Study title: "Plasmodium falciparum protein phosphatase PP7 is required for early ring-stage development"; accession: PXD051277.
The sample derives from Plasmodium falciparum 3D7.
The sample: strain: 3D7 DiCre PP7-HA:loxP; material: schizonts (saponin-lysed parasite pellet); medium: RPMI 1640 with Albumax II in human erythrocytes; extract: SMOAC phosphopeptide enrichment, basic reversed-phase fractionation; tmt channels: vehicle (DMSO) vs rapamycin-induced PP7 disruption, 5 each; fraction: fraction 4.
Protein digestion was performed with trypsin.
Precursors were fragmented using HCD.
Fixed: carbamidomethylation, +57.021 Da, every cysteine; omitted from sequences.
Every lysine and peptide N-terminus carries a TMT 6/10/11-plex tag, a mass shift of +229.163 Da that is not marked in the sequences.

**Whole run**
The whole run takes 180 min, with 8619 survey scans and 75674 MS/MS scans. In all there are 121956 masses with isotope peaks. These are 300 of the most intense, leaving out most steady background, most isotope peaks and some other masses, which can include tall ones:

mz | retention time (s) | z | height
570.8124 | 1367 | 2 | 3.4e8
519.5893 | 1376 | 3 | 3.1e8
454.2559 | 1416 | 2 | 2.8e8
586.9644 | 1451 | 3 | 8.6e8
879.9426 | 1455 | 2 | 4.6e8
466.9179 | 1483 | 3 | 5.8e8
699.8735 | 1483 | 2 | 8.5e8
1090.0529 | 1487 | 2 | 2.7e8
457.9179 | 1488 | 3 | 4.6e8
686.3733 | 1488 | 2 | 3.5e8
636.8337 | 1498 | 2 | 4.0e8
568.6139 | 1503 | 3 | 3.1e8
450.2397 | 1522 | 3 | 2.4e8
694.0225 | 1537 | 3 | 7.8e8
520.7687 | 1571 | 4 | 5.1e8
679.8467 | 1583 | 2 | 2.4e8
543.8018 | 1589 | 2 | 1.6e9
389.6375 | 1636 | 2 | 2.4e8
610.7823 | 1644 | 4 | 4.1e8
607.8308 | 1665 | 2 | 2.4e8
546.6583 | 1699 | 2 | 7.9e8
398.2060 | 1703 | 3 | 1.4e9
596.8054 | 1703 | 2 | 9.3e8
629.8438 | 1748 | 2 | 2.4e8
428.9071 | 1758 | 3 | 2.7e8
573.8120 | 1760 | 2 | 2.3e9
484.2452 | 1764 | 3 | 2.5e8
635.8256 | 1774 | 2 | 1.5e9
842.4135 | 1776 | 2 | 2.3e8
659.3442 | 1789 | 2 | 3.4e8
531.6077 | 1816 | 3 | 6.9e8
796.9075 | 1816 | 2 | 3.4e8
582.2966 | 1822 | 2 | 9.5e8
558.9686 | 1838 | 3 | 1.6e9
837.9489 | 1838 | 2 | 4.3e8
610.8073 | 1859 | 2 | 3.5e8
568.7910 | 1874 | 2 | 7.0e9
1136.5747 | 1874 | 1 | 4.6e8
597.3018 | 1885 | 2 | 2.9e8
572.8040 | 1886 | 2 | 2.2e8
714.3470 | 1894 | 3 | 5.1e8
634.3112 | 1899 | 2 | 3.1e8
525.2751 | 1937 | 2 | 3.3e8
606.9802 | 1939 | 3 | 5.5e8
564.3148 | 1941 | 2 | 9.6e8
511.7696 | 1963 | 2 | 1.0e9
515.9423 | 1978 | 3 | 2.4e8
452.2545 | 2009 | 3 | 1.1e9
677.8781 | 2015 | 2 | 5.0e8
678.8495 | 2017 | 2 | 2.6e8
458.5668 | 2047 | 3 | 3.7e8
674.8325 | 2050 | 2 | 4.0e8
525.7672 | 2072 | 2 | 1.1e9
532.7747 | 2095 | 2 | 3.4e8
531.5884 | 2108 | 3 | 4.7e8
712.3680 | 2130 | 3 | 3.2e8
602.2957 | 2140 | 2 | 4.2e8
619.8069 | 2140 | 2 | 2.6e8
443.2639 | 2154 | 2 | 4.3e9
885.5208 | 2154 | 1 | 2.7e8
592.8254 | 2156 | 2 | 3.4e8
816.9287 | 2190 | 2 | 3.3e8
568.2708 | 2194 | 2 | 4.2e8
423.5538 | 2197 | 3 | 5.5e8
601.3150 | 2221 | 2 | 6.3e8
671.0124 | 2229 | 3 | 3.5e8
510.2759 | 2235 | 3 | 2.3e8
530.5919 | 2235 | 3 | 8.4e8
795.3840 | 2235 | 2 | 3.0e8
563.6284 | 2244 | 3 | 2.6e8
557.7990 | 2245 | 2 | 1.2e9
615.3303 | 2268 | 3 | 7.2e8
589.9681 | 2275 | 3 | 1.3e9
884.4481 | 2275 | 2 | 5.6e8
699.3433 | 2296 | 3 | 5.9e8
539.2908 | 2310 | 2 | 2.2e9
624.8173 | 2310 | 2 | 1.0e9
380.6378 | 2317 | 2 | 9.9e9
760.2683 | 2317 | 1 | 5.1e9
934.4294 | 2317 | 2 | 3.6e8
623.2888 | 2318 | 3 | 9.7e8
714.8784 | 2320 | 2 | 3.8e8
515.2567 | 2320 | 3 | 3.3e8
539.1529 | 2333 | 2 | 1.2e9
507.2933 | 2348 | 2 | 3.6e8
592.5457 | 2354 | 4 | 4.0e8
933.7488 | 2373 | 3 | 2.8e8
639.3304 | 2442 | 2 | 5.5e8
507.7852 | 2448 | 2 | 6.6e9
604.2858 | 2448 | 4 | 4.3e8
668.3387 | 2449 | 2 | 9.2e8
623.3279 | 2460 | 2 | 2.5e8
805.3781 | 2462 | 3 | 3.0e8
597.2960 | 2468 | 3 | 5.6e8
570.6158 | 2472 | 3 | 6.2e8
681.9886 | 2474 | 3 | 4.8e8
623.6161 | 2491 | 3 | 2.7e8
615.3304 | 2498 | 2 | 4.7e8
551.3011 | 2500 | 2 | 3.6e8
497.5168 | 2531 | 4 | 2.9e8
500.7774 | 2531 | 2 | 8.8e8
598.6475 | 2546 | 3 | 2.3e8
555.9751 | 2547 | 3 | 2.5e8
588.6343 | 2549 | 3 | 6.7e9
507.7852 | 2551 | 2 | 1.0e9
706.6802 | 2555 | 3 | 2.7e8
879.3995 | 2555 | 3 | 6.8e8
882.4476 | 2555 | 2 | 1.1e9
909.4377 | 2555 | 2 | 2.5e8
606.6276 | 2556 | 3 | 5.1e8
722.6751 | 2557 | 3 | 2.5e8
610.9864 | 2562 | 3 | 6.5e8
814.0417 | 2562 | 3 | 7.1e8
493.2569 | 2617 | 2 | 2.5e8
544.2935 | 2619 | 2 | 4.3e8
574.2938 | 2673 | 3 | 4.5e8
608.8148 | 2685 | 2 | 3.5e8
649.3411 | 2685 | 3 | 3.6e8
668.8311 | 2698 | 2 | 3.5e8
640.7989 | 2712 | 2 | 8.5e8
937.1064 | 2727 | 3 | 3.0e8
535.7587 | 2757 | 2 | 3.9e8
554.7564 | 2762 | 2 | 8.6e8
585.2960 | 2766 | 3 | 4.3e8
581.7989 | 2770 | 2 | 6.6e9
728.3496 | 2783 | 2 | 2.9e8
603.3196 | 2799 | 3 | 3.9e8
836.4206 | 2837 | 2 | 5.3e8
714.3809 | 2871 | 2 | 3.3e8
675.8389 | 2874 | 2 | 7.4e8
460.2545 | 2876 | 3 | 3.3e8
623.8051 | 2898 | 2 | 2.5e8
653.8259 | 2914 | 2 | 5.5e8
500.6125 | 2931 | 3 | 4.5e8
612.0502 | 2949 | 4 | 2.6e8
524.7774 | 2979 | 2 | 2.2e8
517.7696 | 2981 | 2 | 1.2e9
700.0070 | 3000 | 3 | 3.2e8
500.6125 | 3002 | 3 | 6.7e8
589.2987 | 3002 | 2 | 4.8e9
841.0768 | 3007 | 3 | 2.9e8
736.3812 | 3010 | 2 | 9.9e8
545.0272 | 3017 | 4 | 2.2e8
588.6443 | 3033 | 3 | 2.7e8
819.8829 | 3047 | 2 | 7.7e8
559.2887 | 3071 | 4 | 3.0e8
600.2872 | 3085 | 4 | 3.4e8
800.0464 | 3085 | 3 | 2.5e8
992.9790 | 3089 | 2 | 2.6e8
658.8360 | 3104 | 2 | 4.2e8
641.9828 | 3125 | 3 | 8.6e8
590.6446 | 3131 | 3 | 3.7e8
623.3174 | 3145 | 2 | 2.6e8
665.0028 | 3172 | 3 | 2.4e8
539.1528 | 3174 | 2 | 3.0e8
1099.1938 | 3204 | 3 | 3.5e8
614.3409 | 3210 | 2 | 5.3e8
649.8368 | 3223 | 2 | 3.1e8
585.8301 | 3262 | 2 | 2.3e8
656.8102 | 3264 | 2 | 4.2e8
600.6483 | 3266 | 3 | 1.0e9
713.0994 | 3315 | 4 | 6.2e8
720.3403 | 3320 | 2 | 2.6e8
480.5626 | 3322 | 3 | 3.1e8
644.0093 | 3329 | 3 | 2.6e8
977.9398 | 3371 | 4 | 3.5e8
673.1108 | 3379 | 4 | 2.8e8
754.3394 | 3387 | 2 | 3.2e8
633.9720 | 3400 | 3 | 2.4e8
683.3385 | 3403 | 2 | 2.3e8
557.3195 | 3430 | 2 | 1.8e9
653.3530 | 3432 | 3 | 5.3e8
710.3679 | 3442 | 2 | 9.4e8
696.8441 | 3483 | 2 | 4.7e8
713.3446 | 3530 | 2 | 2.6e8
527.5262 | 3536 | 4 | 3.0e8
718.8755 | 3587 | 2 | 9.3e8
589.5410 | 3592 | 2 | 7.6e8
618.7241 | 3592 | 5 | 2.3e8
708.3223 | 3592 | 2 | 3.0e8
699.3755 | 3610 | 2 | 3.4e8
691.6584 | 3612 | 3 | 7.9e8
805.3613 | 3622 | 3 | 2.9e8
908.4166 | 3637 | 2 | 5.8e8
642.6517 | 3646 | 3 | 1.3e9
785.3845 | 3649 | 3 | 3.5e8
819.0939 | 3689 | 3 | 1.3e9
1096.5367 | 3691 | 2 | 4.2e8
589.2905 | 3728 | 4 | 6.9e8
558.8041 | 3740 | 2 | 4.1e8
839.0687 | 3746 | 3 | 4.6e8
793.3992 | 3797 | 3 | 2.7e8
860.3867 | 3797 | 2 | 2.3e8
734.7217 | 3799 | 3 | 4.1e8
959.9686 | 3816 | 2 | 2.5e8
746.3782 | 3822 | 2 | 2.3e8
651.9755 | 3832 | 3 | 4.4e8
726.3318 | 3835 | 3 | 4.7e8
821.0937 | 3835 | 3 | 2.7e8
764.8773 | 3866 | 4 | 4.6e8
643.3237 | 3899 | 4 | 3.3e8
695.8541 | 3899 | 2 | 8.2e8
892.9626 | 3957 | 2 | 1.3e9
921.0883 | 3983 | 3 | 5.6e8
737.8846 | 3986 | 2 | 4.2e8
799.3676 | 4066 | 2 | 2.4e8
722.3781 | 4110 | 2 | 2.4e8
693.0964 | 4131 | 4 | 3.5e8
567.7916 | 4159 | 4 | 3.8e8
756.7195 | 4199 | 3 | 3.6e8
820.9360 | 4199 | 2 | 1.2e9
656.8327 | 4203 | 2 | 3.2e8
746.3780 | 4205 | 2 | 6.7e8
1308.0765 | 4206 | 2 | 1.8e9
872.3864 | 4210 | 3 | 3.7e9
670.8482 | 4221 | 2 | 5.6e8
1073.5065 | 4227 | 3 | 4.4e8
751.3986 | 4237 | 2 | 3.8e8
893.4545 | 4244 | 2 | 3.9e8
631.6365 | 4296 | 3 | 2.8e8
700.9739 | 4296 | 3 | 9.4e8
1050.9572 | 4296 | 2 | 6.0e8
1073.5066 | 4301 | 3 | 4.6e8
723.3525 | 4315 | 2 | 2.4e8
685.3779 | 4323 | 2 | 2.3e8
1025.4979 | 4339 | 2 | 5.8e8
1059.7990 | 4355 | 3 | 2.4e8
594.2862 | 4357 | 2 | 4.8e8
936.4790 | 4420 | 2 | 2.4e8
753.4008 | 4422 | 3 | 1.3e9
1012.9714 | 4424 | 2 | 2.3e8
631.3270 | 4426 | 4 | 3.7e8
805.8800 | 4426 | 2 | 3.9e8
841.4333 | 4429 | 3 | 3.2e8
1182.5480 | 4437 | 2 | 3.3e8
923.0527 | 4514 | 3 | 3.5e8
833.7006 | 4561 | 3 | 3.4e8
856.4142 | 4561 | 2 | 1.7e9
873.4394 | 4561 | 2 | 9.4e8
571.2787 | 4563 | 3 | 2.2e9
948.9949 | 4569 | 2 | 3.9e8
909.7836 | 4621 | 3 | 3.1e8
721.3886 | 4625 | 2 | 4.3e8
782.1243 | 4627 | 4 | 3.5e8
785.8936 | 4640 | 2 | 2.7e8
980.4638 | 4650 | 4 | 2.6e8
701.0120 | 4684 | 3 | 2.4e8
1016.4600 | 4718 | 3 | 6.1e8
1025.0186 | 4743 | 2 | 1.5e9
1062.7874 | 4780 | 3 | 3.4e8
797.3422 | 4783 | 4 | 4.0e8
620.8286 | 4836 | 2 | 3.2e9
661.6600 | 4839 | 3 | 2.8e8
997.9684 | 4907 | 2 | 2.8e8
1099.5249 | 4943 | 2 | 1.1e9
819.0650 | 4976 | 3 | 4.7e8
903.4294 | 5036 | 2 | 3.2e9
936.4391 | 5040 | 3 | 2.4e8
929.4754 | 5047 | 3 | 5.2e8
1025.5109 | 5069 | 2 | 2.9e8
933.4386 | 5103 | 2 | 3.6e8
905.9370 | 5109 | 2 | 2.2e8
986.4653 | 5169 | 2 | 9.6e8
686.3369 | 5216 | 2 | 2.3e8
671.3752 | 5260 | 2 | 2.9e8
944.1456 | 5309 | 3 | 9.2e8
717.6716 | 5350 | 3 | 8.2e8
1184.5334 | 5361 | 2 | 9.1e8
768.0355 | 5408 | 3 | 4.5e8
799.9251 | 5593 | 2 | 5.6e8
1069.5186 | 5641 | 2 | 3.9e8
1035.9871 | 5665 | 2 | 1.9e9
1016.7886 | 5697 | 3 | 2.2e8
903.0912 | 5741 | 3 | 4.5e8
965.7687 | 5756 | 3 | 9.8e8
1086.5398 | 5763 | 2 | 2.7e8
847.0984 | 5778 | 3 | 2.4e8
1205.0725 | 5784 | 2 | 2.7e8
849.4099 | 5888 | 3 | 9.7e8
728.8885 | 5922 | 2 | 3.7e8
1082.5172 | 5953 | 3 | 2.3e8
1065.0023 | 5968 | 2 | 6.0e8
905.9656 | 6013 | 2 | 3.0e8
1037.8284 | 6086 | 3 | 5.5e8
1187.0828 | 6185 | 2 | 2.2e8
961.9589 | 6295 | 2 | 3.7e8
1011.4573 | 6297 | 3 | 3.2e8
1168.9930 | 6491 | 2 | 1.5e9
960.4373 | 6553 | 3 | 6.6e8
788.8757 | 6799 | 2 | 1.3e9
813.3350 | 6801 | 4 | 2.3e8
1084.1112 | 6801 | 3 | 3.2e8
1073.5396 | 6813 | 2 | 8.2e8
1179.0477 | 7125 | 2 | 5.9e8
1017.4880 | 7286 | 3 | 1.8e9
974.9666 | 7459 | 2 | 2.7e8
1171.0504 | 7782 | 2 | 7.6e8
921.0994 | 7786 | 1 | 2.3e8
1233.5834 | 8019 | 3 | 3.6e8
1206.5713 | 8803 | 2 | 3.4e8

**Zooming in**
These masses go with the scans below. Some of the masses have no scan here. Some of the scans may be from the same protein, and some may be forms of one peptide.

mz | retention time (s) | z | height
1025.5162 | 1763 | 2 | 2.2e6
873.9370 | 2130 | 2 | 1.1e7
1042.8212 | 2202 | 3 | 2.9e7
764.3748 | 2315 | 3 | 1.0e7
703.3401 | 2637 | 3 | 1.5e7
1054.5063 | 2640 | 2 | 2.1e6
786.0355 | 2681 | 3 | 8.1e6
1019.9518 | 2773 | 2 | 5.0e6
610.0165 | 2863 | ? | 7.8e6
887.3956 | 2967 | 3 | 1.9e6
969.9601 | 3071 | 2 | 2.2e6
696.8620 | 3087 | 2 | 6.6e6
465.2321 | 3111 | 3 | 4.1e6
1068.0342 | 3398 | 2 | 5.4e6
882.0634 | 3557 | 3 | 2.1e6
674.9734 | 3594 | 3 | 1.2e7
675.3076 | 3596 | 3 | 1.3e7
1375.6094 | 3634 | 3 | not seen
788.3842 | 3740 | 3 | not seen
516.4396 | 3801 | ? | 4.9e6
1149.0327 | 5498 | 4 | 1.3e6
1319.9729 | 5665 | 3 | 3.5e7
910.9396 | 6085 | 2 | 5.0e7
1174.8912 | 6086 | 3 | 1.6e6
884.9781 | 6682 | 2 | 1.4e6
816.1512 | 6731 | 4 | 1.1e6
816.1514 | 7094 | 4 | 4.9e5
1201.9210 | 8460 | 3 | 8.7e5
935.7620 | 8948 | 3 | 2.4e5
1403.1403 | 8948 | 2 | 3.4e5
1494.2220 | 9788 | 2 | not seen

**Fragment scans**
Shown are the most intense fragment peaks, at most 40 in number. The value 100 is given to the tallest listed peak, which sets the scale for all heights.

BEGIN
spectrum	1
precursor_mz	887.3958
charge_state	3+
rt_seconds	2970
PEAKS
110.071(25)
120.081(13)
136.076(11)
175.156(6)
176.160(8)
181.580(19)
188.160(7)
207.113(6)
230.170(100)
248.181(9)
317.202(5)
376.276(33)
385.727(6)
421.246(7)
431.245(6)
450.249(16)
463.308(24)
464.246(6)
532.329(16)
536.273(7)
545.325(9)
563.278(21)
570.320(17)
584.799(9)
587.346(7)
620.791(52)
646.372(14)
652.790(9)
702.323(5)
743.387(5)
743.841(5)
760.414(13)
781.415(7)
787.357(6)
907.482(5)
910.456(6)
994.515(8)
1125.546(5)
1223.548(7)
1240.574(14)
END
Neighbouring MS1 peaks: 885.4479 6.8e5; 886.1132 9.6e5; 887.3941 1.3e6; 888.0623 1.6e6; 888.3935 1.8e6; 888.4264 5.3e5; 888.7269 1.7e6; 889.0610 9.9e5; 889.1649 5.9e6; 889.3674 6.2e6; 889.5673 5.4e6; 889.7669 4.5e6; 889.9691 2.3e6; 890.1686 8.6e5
Suggested sequence: SNRPNEM[+15.9949]DDYTSFNNS[+79.9663]SK, probability 0.95
Labelled peaks:
230.170  intact tag
376.276  y1
463.308  y2
570.320  b3-NH3
532.329  y3-H3PO4
1240.574  b9-CH4SO
646.372  y4-H3PO4
760.414  y5-H3PO4
120.081  immonium F
136.076  immonium Y
652.790  b9++
994.515  y7-H3PO4
781.415  b5-NH3
587.346  b3
464.246  b6++
910.456  b6-NH3
431.245  b2
1125.546  b8-CH4SO
907.482  y6-H3PO4
317.202  b1

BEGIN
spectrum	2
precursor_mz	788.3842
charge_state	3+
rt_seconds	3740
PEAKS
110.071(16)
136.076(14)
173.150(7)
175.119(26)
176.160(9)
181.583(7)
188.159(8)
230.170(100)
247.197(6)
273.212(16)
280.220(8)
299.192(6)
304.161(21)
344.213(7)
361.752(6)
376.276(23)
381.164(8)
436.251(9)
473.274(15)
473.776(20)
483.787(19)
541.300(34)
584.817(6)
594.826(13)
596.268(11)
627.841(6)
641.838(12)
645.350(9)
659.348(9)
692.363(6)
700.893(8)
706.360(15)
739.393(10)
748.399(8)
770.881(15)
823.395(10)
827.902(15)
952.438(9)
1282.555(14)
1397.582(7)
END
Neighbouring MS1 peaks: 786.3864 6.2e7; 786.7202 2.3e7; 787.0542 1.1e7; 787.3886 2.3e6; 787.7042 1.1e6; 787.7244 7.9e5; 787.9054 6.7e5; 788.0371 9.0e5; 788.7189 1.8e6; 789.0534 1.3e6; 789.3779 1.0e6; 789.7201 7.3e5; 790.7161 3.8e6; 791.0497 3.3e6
Suggested sequence: KYTDDSNEENIYEER, probability 0.99
Labelled peaks:
230.170  intact tag
541.300  b5++
175.119  y1
304.161  y2
483.787  b4++
706.360  b8++
827.902  b10++
770.881  b9++
1282.555  y10
136.076  immonium Y
641.838  b7++
596.268  y4
823.395  y6
952.438  y7
1397.582  y11
584.817  b6++

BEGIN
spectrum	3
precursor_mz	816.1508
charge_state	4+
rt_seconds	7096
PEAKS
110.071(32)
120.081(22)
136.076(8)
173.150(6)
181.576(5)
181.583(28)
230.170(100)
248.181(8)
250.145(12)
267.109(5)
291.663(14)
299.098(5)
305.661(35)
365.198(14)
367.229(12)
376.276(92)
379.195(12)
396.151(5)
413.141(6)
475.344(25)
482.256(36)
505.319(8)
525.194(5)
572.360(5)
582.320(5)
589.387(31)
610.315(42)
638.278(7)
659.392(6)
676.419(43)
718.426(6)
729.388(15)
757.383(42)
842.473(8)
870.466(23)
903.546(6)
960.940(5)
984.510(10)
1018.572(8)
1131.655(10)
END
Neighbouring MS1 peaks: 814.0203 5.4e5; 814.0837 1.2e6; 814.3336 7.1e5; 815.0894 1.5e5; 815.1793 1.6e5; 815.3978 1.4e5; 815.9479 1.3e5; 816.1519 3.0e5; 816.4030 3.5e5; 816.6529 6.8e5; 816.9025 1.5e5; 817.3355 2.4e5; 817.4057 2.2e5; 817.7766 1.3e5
Suggested sequence: HDQFINS[+79.9663]DNLEEEHILDNLSNVK, probability 0.99
Labelled peaks:
230.170  intact tag
376.276  y1
676.419  y4
610.315  b3
757.383  b4
482.256  b2
305.661  b3++
110.071  immonium H
589.387  y3
475.344  y2
870.466  b5
120.081  immonium F
729.388  a4
379.195  b4++
367.229  b1
1131.655  y8
984.510  b6
1018.572  y7
842.473  a5
659.392  y4-NH3
903.546  y6
572.360  y3-NH3
267.109  internal EH
525.194  internal EEEH
582.320  a3
396.151  internal EEH

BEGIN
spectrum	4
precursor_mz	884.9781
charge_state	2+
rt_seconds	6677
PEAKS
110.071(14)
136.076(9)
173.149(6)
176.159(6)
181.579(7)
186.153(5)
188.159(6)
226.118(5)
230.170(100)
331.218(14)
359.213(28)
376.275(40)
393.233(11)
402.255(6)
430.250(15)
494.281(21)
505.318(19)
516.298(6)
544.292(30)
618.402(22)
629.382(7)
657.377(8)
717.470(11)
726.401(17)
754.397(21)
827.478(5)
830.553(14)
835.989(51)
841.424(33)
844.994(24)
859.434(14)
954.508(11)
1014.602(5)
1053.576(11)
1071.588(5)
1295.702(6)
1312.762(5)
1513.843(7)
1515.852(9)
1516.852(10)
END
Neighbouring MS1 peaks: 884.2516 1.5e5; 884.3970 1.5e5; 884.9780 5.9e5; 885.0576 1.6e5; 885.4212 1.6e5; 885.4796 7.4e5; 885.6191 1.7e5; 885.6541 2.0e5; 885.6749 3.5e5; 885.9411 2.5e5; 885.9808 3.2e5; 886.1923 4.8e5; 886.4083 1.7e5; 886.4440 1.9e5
Suggested sequence: EANIS[+79.9663]DIVLEK, probability 0.99
Labelled peaks:
230.170  intact tag
835.989  prec-H3PO4++
376.275  y1
841.424  b6-H3PO4
544.292  b3
359.213  b1
618.402  y3
505.318  y2
726.401  b5-H3PO4
430.250  b2
331.218  a1
830.553  y5
954.508  b7-H3PO4
717.470  y4
1053.576  b8-H3PO4
657.377  b4
629.382  a4
1295.702  b10-H3PO4
516.298  a3
402.255  a2
1312.762  y10-H3PO4
1014.602  y7-H3PO4

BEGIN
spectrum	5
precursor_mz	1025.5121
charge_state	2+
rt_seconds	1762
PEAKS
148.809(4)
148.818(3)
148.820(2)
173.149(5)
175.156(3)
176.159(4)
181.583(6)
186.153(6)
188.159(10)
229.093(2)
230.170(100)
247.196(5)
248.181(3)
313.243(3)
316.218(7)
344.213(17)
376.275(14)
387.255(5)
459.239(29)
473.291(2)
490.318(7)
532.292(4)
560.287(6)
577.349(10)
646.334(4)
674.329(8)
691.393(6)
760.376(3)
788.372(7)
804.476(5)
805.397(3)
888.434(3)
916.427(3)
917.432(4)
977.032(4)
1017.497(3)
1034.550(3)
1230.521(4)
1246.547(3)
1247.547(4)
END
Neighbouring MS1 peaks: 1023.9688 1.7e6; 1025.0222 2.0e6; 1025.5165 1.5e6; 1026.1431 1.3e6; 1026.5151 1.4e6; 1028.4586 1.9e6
Suggested sequence: NDTNNQTNDLNSNK, probability 0.99
Labelled peaks:
230.170  intact tag
459.239  b2
344.213  b1
376.275  y1
577.349  y3
674.329  b4
316.218  a1
490.318  y2
788.372  b5
560.287  b3
691.393  y4
804.476  y5
646.334  a4
532.292  a3
888.434  a6
1246.547  b9
916.427  b6
760.376  a5
473.291  y2-NH3
229.093  internal NN

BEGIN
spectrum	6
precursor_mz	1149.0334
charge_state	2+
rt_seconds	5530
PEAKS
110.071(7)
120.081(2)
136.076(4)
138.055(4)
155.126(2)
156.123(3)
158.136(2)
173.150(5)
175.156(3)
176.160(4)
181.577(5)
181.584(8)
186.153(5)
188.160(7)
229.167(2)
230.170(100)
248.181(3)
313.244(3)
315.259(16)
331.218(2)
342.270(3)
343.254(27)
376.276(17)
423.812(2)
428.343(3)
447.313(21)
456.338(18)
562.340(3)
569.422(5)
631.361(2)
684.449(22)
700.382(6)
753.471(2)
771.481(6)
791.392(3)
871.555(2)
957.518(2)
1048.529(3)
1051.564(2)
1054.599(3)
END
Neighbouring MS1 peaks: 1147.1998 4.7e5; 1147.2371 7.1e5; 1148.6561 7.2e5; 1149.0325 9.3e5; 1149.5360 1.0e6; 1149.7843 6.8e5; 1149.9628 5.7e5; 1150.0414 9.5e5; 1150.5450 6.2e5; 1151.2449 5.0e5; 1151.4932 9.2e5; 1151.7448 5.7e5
Suggested sequence: no reliable match

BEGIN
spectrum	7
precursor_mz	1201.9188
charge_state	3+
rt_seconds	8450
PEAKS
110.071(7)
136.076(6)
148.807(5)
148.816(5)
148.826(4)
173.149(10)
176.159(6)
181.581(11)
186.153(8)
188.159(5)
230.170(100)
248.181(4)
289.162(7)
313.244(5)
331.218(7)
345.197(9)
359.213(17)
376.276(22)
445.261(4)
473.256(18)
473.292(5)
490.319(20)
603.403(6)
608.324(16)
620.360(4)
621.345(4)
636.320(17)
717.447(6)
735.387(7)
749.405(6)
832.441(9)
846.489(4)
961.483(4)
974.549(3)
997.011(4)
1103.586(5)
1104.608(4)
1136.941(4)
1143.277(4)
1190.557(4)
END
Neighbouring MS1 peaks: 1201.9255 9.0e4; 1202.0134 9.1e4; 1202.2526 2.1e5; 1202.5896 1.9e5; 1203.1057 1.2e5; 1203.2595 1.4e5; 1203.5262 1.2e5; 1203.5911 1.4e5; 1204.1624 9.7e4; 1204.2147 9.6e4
Suggested sequence: ENYIT[+79.9663]ENDS[+79.9663]IFKDTIVEQENINK, probability 0.50 / ENYIT[+79.9663]ENDSIFKDT[+79.9663]IVEQENINK, probability 0.40 / ENYITENDS[+79.9663]IFKDT[+79.9663]IVEQENINK, probability 0.05
Positional isomers that this scan does not fully resolve.
Labelled peaks, assuming the first:
230.170  intact tag
376.276  y1
490.319  y2
473.256  b2
636.320  b3
359.213  b1
608.324  a3
832.441  b5-H3PO4
331.218  a1
717.447  y4
603.403  y3
136.076  immonium Y
749.405  b4
473.292  y2-NH3
1103.586  y7
1190.557  b8-H3PO4
445.261  a2
620.360  internal FKD
961.483  b6-H3PO4
846.489  y5
974.549  y6

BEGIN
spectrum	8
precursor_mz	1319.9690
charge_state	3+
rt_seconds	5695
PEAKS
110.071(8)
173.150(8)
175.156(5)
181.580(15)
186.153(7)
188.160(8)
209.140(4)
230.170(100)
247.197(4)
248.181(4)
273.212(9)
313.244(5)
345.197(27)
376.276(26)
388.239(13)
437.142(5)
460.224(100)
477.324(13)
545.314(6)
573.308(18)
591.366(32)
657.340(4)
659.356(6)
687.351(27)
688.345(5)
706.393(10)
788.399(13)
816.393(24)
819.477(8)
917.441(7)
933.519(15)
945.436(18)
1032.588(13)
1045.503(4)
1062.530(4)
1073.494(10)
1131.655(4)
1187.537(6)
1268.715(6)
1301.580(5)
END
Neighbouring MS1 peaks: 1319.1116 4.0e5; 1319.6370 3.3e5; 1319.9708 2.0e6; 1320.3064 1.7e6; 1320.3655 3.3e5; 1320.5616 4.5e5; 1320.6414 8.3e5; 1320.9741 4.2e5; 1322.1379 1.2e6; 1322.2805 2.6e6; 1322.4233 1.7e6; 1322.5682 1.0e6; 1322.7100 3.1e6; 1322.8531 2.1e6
Suggested sequence: no reliable match

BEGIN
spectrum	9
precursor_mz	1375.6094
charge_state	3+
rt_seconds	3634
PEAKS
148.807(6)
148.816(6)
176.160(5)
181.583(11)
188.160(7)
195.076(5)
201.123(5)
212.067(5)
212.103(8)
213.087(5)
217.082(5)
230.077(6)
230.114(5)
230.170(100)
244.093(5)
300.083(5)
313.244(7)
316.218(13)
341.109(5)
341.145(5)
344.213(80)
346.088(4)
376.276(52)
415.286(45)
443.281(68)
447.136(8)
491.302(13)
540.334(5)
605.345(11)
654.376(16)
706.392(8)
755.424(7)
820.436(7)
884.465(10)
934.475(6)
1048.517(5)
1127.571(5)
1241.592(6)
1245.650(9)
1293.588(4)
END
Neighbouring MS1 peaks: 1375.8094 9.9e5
Suggested sequence: NVPNTEQNDQETQTDDDINDSDIDENNNTNDK picked at isotope +2, probability 0.80 / NVPNTEQNDQETQTDDDIN[+0.9840]DSDIDENNNTNDK picked at isotope +1, probability 0.05
A deamidated peptide is hard to tell from a heavier isotope of the unmodified one.
Labelled peaks, assuming the first:
230.170  intact tag
344.213  b1
443.281  b2
376.276  y1
415.286  a2
654.376  b4
491.302  y2
316.218  a1
605.345  y3
884.465  b6
706.392  y4
212.103  internal PN
447.136  internal TDDD
820.436  y5
755.424  b5
230.077  internal ND
1241.592  b9
934.475  y6
230.114  internal TQ
1048.517  y7
217.082  internal TD
244.093  internal DQ
540.334  b3
346.088  internal DDD

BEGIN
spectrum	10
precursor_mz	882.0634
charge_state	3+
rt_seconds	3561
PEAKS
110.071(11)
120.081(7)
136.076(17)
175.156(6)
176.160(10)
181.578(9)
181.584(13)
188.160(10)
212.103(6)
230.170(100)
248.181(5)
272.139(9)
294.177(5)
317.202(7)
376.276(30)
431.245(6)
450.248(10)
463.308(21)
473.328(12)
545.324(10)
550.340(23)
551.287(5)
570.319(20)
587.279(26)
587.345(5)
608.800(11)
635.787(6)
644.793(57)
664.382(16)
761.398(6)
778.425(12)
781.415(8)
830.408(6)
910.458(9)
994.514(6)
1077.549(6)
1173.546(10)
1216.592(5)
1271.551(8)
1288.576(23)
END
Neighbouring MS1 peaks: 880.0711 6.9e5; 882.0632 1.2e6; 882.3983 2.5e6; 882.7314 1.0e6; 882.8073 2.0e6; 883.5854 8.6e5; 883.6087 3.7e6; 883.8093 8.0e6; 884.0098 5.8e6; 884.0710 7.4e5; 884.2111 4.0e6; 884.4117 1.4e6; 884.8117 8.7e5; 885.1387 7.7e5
Relative to scan 1, this peptide measures about 16.00 Da lighter. Recurring here: scan 1's b1, b2, b3, y1 and y2. Shifted by that mass, divided by the ion's charge: that scan's b9++ to 644.793.
Suggested sequence: SNRPNEMDDYTS[+79.9663]FNNSSK, probability 0.85 / SNRPNEMDDYT[+79.9663]SFNNSSK, probability 0.10
Positional isomers that this scan does not fully resolve.
Labelled peaks, assuming the first:
230.170  intact tag
644.793  b9++
376.276  y1
587.279  b8++
550.340  y3
1288.576  b9
463.308  y2
570.319  b3-NH3
136.076  immonium Y
664.382  y4
778.425  y5
1173.546  b8
910.458  b6-NH3
1271.551  b9-NH3
781.415  b5-NH3
120.081  immonium F
317.202  b1
431.245  b2
635.787  b9-H2O++
994.514  y7-H3PO4
212.103  internal PN
761.398  y5-NH3
587.345  b3
294.177  b3++

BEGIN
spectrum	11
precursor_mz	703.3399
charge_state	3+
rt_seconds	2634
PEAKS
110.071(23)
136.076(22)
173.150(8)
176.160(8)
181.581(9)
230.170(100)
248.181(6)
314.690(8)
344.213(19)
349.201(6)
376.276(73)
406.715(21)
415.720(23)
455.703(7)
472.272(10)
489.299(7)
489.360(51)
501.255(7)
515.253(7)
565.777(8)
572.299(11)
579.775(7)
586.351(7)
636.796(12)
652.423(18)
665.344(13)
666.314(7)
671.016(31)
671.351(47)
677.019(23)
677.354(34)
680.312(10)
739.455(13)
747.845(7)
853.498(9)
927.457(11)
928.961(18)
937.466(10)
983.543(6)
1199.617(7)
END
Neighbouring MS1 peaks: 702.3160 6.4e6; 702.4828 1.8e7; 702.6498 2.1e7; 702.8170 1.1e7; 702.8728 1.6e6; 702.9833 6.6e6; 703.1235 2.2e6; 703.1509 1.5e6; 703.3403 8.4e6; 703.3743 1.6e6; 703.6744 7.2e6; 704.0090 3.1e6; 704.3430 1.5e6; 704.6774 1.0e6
Suggested sequence: NQRS[+79.9663]DSEENSYLK, probability 0.98
Labelled peaks:
230.170  intact tag
376.276  y1
489.360  y2
136.076  immonium Y
406.715  b5-H3PO4++
344.213  b1
652.423  y3
739.455  y4
472.272  b2
853.498  y5
314.690  b3++
455.703  b5++
349.201  b4-H3PO4++

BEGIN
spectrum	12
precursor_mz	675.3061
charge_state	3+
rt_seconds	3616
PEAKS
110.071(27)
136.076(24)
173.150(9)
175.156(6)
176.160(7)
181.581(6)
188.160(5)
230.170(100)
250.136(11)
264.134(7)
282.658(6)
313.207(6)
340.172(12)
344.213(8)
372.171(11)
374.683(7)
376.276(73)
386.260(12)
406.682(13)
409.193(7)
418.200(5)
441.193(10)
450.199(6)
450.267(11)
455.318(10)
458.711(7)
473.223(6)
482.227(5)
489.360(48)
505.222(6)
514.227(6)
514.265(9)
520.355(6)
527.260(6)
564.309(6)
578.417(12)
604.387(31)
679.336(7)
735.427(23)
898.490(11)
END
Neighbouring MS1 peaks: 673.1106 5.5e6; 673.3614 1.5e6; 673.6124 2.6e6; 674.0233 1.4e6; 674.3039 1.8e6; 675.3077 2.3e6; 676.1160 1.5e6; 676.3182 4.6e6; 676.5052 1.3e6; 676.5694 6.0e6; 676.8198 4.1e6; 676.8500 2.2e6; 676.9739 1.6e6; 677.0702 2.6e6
Suggested sequence: M[+15.9949]HNDS[+79.9663]SQYMDLK picked at isotope +1, probability 0.95 / M[+15.9949]HNDSS[+79.9663]QYMDLK picked at isotope +1, probability 0.05
Positional isomers that this scan does not fully resolve.
Labelled peaks, assuming the first:
230.170  intact tag
376.276  y1
489.360  y2
604.387  y3
110.071  immonium H
136.076  immonium Y
735.427  y4
406.682  b5-H3PO4++
898.490  y5
450.267  b2-CH4SO
372.171  b4++
514.265  b2
679.336  b4-CH4SO
564.309  b3-CH4SO
450.199  b6-H3PO4++
514.227  b7-H3PO4++

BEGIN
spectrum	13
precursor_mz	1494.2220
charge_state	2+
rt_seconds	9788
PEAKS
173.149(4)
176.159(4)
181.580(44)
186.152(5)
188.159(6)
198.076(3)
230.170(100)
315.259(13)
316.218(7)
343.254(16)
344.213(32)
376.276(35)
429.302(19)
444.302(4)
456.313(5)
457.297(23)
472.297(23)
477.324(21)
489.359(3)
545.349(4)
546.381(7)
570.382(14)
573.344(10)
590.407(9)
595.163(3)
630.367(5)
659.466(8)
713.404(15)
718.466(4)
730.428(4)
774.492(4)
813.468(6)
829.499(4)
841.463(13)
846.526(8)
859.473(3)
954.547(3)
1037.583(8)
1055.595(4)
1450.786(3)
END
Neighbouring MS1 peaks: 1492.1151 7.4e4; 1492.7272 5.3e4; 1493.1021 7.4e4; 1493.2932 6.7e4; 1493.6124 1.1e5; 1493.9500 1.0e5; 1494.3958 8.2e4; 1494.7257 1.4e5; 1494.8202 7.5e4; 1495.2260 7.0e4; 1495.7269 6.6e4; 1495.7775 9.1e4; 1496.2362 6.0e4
Suggested sequence: none found

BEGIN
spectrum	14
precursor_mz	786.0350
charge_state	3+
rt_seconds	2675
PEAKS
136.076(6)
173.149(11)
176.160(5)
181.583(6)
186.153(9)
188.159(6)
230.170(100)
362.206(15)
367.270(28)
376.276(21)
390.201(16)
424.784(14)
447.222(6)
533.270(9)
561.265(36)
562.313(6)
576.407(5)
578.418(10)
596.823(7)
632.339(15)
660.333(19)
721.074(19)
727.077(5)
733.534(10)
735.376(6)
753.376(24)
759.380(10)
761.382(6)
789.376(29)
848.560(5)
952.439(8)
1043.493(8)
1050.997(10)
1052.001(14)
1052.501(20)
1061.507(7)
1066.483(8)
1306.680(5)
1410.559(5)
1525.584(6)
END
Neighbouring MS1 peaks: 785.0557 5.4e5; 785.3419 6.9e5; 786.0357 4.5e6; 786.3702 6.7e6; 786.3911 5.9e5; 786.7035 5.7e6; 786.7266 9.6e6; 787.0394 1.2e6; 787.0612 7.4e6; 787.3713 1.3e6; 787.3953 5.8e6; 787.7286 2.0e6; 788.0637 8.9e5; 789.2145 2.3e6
Suggested sequence: CGNVEYNS[+79.9663]CDDKK, probability 0.99
Labelled peaks:
230.170  intact tag
561.265  b3
789.376  b5
367.270  y2++
753.376  prec-H3PO4+++
376.276  y1
660.333  b4
390.201  b1
632.339  a4
362.206  a1
424.784  y3++
733.534  y2
533.270  a3
952.439  b6
1066.483  b7
596.823  y6-H3PO4++
136.076  immonium Y
761.382  a5
562.313  y5++
735.376  y8-H3PO4++
1525.584  b11-H3PO4
447.222  b2
848.560  y3
1410.559  b10-H3PO4
1306.680  y7-H3PO4

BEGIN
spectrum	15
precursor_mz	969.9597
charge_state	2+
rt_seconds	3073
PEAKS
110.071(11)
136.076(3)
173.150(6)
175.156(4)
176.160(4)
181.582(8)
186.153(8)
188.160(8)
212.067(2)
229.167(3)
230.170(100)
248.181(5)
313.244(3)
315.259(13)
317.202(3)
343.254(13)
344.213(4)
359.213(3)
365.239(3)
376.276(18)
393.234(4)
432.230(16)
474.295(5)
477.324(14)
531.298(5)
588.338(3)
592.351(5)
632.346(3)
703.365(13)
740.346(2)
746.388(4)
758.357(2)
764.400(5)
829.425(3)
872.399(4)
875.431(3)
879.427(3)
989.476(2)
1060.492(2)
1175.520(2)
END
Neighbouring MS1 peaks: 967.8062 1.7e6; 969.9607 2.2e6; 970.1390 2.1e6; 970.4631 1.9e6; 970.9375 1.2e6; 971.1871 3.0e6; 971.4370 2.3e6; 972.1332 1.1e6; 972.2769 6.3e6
Suggested sequence: LMNDQNDDGDDTK, probability 0.99
Labelled peaks:
230.170  intact tag
376.276  y1
477.324  y2
343.254  b1
703.365  b4
315.259  a1
474.295  b2
764.400  y5
592.351  y3
746.388  y5-H2O
588.338  b3
879.427  y6
1175.520  b8
1060.492  b7

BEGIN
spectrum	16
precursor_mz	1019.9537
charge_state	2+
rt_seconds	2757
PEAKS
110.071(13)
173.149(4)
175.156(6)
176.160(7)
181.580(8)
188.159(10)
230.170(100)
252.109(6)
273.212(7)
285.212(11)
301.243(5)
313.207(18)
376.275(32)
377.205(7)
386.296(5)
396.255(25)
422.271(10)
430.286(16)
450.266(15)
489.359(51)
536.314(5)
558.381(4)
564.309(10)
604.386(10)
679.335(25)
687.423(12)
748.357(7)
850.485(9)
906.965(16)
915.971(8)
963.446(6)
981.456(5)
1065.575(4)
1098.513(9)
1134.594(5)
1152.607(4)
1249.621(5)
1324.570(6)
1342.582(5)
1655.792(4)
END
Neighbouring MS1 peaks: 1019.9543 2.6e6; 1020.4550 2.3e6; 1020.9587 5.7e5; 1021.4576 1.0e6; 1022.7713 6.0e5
Suggested sequence: M[+15.9949]HNDS[+79.9663]SQYM[+15.9949]DLK, probability 0.35 / M[+15.9949]HNDSS[+79.9663]QYM[+15.9949]DLK, probability 0.30 / M[+15.9949]HNDSSQY[+79.9663]M[+15.9949]DLK, probability 0.25
Positional isomers that this scan does not fully resolve.
Labelled peaks, assuming the first:
230.170  intact tag
489.359  y2
376.275  y1
679.335  b4-CH4SO
450.266  b2-CH4SO
110.071  immonium H
687.423  y4-CH4SO
604.386  y3
564.309  b3-CH4SO
850.485  y5-CH4SO
377.205  b1
1065.575  y7-CH4SO

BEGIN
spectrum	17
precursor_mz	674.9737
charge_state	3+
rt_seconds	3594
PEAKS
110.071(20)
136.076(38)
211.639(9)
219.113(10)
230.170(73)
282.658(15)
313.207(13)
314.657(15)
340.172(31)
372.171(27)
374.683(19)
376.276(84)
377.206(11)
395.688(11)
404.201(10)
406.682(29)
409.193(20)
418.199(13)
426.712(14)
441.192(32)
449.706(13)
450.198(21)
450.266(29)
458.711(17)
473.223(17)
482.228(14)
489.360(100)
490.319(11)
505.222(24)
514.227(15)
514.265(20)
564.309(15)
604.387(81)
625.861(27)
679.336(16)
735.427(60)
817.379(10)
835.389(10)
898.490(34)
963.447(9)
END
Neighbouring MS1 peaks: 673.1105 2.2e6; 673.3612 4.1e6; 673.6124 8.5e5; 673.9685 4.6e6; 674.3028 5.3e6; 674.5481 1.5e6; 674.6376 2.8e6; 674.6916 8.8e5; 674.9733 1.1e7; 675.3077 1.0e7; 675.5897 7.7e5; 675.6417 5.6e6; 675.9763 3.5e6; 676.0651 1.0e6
Suggested sequence: M[+15.9949]HNDS[+79.9663]SQYMDLK, probability 0.90 / M[+15.9949]HNDSS[+79.9663]QYMDLK, probability 0.10
Positional isomers that this scan does not fully resolve.
Labelled peaks, assuming the first:
489.360  y2
376.276  y1
604.387  y3
230.170  intact tag
735.427  y4
136.076  immonium Y
898.490  y5
406.682  b5-H3PO4++
450.266  b2-CH4SO
372.171  b4++
450.198  b6-H3PO4++
514.265  b2
110.071  immonium H
679.336  b4-CH4SO
314.657  b3++
564.309  b3-CH4SO
514.227  b7-H3PO4++
377.206  b1

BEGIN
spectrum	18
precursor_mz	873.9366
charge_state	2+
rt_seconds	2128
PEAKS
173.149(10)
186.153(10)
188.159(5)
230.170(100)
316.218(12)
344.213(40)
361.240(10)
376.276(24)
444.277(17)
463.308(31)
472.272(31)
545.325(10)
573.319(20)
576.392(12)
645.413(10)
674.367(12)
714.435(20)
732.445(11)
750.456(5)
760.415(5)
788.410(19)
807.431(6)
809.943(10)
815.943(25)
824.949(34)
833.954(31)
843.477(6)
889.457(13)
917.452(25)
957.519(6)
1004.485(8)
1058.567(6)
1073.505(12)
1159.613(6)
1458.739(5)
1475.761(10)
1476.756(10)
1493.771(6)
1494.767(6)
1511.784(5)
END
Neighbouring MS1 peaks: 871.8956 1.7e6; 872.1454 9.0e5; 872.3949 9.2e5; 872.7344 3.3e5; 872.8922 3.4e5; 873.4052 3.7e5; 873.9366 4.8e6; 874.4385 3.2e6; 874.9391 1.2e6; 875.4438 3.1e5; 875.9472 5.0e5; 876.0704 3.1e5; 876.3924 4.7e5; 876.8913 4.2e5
Suggested sequence: NQTTNESS[+79.9663]ISK, probability 0.98
Labelled peaks:
230.170  intact tag
344.213  b1
824.949  prec-H3PO4++
472.272  b2
463.308  y2
917.452  b6
376.276  y1
573.319  b3
788.410  b5
444.277  a2
889.457  a6
316.218  a1
674.367  b4
576.392  y3
1073.505  y7
732.445  y5-H3PO4
645.413  y4-H3PO4
545.325  a3
1004.485  b7
760.415  a5

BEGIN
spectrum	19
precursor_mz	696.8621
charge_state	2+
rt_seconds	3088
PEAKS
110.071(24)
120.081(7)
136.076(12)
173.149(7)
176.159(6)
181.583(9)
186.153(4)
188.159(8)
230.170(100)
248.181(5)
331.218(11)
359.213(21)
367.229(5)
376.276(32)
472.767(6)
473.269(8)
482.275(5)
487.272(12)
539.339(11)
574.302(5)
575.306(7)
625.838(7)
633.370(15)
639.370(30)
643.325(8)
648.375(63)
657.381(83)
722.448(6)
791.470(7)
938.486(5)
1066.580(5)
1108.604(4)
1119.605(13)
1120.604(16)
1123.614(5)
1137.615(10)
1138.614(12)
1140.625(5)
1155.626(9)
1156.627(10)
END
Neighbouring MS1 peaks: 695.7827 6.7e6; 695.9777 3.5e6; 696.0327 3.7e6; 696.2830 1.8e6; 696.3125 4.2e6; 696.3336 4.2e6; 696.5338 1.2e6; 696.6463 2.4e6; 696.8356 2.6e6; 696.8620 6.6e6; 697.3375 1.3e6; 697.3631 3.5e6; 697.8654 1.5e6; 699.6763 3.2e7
Suggested sequence: EQSS[+79.9663]LYK, probability 0.40
Labelled peaks:
230.170  intact tag
376.276  y1
359.213  b1
136.076  immonium Y
487.272  b2
331.218  a1
539.339  y2
643.325  b4-H3PO4
574.302  b3

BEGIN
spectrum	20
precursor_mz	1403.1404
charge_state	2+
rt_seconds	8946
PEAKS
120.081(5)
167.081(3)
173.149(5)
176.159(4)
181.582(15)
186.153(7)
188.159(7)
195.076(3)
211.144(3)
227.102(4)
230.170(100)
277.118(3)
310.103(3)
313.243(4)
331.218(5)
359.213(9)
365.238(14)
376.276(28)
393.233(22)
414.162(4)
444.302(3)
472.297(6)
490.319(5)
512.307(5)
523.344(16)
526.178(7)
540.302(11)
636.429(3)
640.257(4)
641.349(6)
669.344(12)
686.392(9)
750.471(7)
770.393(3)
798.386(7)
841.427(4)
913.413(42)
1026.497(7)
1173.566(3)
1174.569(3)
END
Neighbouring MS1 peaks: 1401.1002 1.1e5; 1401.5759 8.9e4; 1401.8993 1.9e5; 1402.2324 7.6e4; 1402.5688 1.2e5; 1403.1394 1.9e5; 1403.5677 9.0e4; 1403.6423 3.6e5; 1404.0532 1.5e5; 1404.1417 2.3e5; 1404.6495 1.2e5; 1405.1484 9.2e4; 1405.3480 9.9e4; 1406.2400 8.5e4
Suggested sequence: YFEEDIFENNS[+79.9663]NEDNIFK, probability 0.99
Labelled peaks:
230.170  intact tag
913.413  b5
376.276  y1
393.233  b1
523.344  y2
365.238  a1
669.344  b3
540.302  b2
750.471  y4
1026.497  b6
798.386  b4
641.349  a3
120.081  immonium F
512.307  a2
277.118  internal FE
770.393  a4
636.429  y3
1174.569  b7 M+1
1173.566  b7

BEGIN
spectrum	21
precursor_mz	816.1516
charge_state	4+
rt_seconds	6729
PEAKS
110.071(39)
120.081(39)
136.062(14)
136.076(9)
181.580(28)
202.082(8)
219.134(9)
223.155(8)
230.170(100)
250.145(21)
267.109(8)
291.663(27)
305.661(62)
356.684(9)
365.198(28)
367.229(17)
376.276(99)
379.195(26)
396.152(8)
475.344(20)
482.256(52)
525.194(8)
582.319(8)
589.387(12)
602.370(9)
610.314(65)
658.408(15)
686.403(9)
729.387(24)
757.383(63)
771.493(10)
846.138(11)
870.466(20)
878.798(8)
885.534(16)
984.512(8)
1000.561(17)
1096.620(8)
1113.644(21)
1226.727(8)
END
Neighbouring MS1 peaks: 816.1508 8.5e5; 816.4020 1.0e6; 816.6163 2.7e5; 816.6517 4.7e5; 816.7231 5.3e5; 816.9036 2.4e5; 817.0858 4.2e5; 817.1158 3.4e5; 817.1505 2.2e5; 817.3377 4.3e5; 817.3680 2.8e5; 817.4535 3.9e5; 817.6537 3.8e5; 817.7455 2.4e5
Same precursor as scan 3, but 6 min earlier. A modification may sit on another residue here, which would move the fragments between the two sites. The peaks in common include that scan's b3++, b4, b4++, b5, b6, y1, y2 and y3.
Suggested sequence: HDQFINSDNLEEEHILDNLS[+79.9663]NVK, probability 0.99
Labelled peaks:
230.170  intact tag
376.276  y1
610.314  b3
757.383  b4
305.661  b3++
482.256  b2
120.081  immonium F
110.071  immonium H
379.195  b4++
729.387  a4
1113.644  y8-H3PO4
475.344  y2
870.466  b5
367.229  b1
1000.561  y7-H3PO4
885.534  y6-H3PO4
658.408  y4-H3PO4
589.387  y3
771.493  y5-H3PO4
984.512  b6
1226.727  y9-H3PO4
267.109  internal EH
582.319  a3
396.152  internal EEH
525.194  internal EEEH
202.082  internal NS

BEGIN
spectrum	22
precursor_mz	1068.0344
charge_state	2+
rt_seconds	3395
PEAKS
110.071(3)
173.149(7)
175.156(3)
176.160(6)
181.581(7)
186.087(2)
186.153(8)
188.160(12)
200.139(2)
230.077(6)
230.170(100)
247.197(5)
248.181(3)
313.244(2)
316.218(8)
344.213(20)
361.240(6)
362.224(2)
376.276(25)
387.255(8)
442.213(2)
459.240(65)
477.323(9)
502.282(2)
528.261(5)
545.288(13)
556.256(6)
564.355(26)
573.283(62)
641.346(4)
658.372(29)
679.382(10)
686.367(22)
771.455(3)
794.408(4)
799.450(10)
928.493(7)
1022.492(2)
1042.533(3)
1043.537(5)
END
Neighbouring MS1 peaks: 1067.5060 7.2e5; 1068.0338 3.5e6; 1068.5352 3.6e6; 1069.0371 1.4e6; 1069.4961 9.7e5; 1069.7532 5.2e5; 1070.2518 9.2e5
Suggested sequence: NDNILENANNDDSTK, probability 0.99
Labelled peaks:
230.170  intact tag
459.240  b2
573.283  b3
658.372  a4
564.355  y3
376.276  y1
686.367  b4
344.213  b1
545.288  a3
799.450  b5
679.382  y4
477.323  y2
316.218  a1
928.493  b6
556.256  b3-NH3
230.077  internal DN
794.408  y5
771.455  a5
1042.533  b7
442.213  b2-NH3
1022.492  y7
186.087  internal NA

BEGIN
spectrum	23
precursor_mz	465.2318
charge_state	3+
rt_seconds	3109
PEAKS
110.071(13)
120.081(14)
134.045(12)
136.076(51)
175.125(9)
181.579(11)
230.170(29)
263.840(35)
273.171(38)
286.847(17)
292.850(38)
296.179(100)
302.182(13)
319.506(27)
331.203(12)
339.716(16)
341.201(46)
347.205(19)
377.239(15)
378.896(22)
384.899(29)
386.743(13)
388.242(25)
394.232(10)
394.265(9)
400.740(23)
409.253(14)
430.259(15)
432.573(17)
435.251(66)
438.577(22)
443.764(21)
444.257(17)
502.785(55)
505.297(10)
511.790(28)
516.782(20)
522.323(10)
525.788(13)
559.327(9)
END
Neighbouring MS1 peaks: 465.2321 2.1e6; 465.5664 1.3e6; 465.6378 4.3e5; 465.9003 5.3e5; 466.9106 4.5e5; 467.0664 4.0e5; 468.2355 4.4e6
Suggested sequence: FQRRS[+79.9663]YLD, probability 0.90 / FQRRSY[+79.9663]LD, probability 0.10
Positional isomers that this scan does not fully resolve.
Labelled peaks, assuming the first:
136.076  immonium Y
230.170  intact tag
400.740  b4-NH3++
443.764  b5-H3PO4++
432.573  prec-H3PO4+++
377.239  b1
120.081  immonium F
409.253  b4++
331.203  b3++
134.045  y1
505.297  b2

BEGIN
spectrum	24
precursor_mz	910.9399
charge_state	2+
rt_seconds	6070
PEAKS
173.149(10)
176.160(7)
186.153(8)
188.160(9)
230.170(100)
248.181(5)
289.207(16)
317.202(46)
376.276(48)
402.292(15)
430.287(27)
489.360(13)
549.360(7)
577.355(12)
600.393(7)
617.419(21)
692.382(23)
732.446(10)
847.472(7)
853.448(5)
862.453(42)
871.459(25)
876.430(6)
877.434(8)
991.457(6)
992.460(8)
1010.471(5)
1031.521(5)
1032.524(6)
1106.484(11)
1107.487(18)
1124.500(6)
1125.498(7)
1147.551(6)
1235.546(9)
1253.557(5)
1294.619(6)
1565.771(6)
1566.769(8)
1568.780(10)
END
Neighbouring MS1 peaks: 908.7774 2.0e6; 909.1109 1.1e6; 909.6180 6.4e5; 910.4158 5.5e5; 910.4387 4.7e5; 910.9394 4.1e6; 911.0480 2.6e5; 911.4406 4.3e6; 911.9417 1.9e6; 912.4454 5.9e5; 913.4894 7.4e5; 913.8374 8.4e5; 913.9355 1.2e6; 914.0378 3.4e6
Suggested sequence: SLFDS[+79.9663]DDDQIK, probability 0.99
Labelled peaks:
230.170  intact tag
376.276  y1
317.202  b1
430.287  b2
692.382  b4
617.419  y3
289.207  a1
402.292  a2
489.360  y2
577.355  b3
1106.484  b8-H3PO4
732.446  y4
549.360  a3
600.393  y3-NH3
847.472  y5
1032.524  y7-H3PO4 M+1
876.430  b6-H3PO4
991.457  b7-H3PO4
1031.521  y7-H3PO4

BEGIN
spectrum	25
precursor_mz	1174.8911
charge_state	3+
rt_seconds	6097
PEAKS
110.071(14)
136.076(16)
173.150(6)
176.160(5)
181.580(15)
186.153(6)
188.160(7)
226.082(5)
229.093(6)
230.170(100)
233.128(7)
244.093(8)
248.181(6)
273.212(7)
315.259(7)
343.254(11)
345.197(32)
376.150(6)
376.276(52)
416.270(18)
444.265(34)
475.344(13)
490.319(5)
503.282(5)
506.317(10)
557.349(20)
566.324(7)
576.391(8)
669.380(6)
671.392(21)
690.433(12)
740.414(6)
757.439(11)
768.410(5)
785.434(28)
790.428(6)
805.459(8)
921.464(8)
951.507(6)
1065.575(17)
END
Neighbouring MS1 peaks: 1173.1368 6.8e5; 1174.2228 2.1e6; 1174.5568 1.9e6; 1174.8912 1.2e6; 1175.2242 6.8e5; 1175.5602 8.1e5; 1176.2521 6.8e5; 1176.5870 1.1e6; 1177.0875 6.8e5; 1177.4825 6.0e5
Suggested sequence: DVINNPS[+79.9663]VENYTSNENNIEPYDNTVK picked at isotope +2, probability 0.60 / DVINNPSVENYTS[+79.9663]NENNIEPYDNTVK picked at isotope +2, probability 0.10 / DVINNPSVENY[+79.9663]TSNENNIEPYDNTVK picked at isotope +2, probability 0.05 / DVINNPSVENYT[+79.9663]SNENNIEPYDNTVK picked at isotope +2, probability 0.05
Positional isomers that this scan does not fully resolve.
Labelled peaks, assuming the first:
230.170  intact tag
376.276  y1
444.265  b2
345.197  b1
785.434  b5
671.392  b4
557.349  b3
416.270  a2
1065.575  y7
136.076  immonium Y
475.344  y2
690.433  y4
757.439  a5
576.391  y3
244.093  internal EN
805.459  y5
951.507  b7-H3PO4
229.093  internal NN
376.150  internal PYD
226.082  internal EN-H2O

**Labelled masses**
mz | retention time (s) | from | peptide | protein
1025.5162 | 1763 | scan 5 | NDTNNQTNDLNSNK | GTP-binding protein, putative (Q8IKL1)
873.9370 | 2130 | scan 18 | NQTTNESS[+79.9663]ISK | Uncharacterized protein (Q8I5H0)
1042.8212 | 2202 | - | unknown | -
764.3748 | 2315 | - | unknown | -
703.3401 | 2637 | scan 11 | NQRS[+79.9663]DSEENSYLK | Uncharacterized protein (Q8I5H0)
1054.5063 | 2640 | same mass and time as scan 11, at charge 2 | NQRS[+79.9663]DSEENSYLK | Uncharacterized protein (Q8I5H0)
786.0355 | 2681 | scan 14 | CGNVEYNS[+79.9663]CDDKK | Uncharacterized protein (Q8I5H0)
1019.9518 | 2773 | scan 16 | M[+15.9949]HNDS[+79.9663]SQYM[+15.9949]DLK (site uncertain) | GTP-binding protein, putative (Q8IKL1)
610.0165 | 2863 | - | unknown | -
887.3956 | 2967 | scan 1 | SNRPNEM[+15.9949]DDYTSFNNS[+79.9663]SK | GTP-binding protein, putative (Q8IKL1)
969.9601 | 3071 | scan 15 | LMNDQNDDGDDTK | Rhoptry-associated leucine zipper-like protein 1 (Q8IBN1)
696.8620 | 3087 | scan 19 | EQSS[+79.9663]LYK (only a guess) | Uncharacterized protein (Q8I5H0), if the peptide is right
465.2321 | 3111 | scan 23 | FQRRS[+79.9663]YLD (site uncertain) | GTP-binding protein, putative (Q8IKL1)
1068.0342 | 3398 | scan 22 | NDNILENANNDDSTK | GTP-binding protein, putative (Q8IKL1)
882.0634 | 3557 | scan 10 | SNRPNEMDDYTS[+79.9663]FNNSSK (site uncertain) | GTP-binding protein, putative (Q8IKL1)
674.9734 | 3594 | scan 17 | M[+15.9949]HNDS[+79.9663]SQYMDLK (site uncertain) | GTP-binding protein, putative (Q8IKL1)
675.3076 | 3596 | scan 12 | M[+15.9949]HNDS[+79.9663]SQYMDLK picked at isotope +1 (site uncertain) | GTP-binding protein, putative (Q8IKL1)
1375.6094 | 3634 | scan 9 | NVPNTEQNDQETQTDDDINDSDIDENNNTNDK picked at isotope +2 (uncertain) | Rhoptry-associated leucine zipper-like protein 1 (Q8IBN1)
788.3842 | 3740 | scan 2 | KYTDDSNEENIYEER | Rhoptry-associated leucine zipper-like protein 1 (Q8IBN1)
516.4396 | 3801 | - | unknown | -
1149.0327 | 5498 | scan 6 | unknown | -
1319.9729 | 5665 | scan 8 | unknown | -
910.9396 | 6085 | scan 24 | SLFDS[+79.9663]DDDQIK | Uncharacterized protein (Q8I5H0)
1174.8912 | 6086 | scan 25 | DVINNPS[+79.9663]VENYTSNENNIEPYDNTVK picked at isotope +2 (site uncertain) | Uncharacterized protein (Q8I5H0)
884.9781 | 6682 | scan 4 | EANIS[+79.9663]DIVLEK | Uncharacterized protein (Q8I5H0)
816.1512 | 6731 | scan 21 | HDQFINSDNLEEEHILDNLS[+79.9663]NVK | Uncharacterized protein (Q8I5H0)
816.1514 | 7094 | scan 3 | HDQFINS[+79.9663]DNLEEEHILDNLSNVK | Uncharacterized protein (Q8I5H0)
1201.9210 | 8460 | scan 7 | ENYIT[+79.9663]ENDS[+79.9663]IFKDTIVEQENINK (site uncertain) | Uncharacterized protein (Q8I5H0)
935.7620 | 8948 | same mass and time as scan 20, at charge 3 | YFEEDIFENNS[+79.9663]NEDNIFK | Uncharacterized protein (Q8I5H0)
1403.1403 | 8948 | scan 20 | YFEEDIFENNS[+79.9663]NEDNIFK | Uncharacterized protein (Q8I5H0)
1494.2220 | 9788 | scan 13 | unknown | -

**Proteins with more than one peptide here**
- Scans 1, 5, 10, 12, 16, 17, 22 and 23: 5 peptides of GTP-binding protein, putative (PF3D7_1462300, Q8IKL1). These scans cover residues 23-37, 564-577, 1318-1329 and 1332-1357 of its 1357 residues.
- Scans 2, 9 and 15: 3 peptides of Rhoptry-associated leucine zipper-like protein 1 (PF3D7_0722200, Q8IBN1). These scans cover residues 301-315, 408-420 and 632-663 of its 749 residues.
- Scans 3, 4, 7, 11, 14, 18, 20, 21, 24 and 25: 9 peptides of Uncharacterized protein (PF3D7_1224700, Q8I5H0). These scans cover residues 540-565, 572-582, 652-662, 809-826, 841-853, 900-912, 1002-1012 and 1263-1308 of its 1461 residues. Scan 19 may belong here too.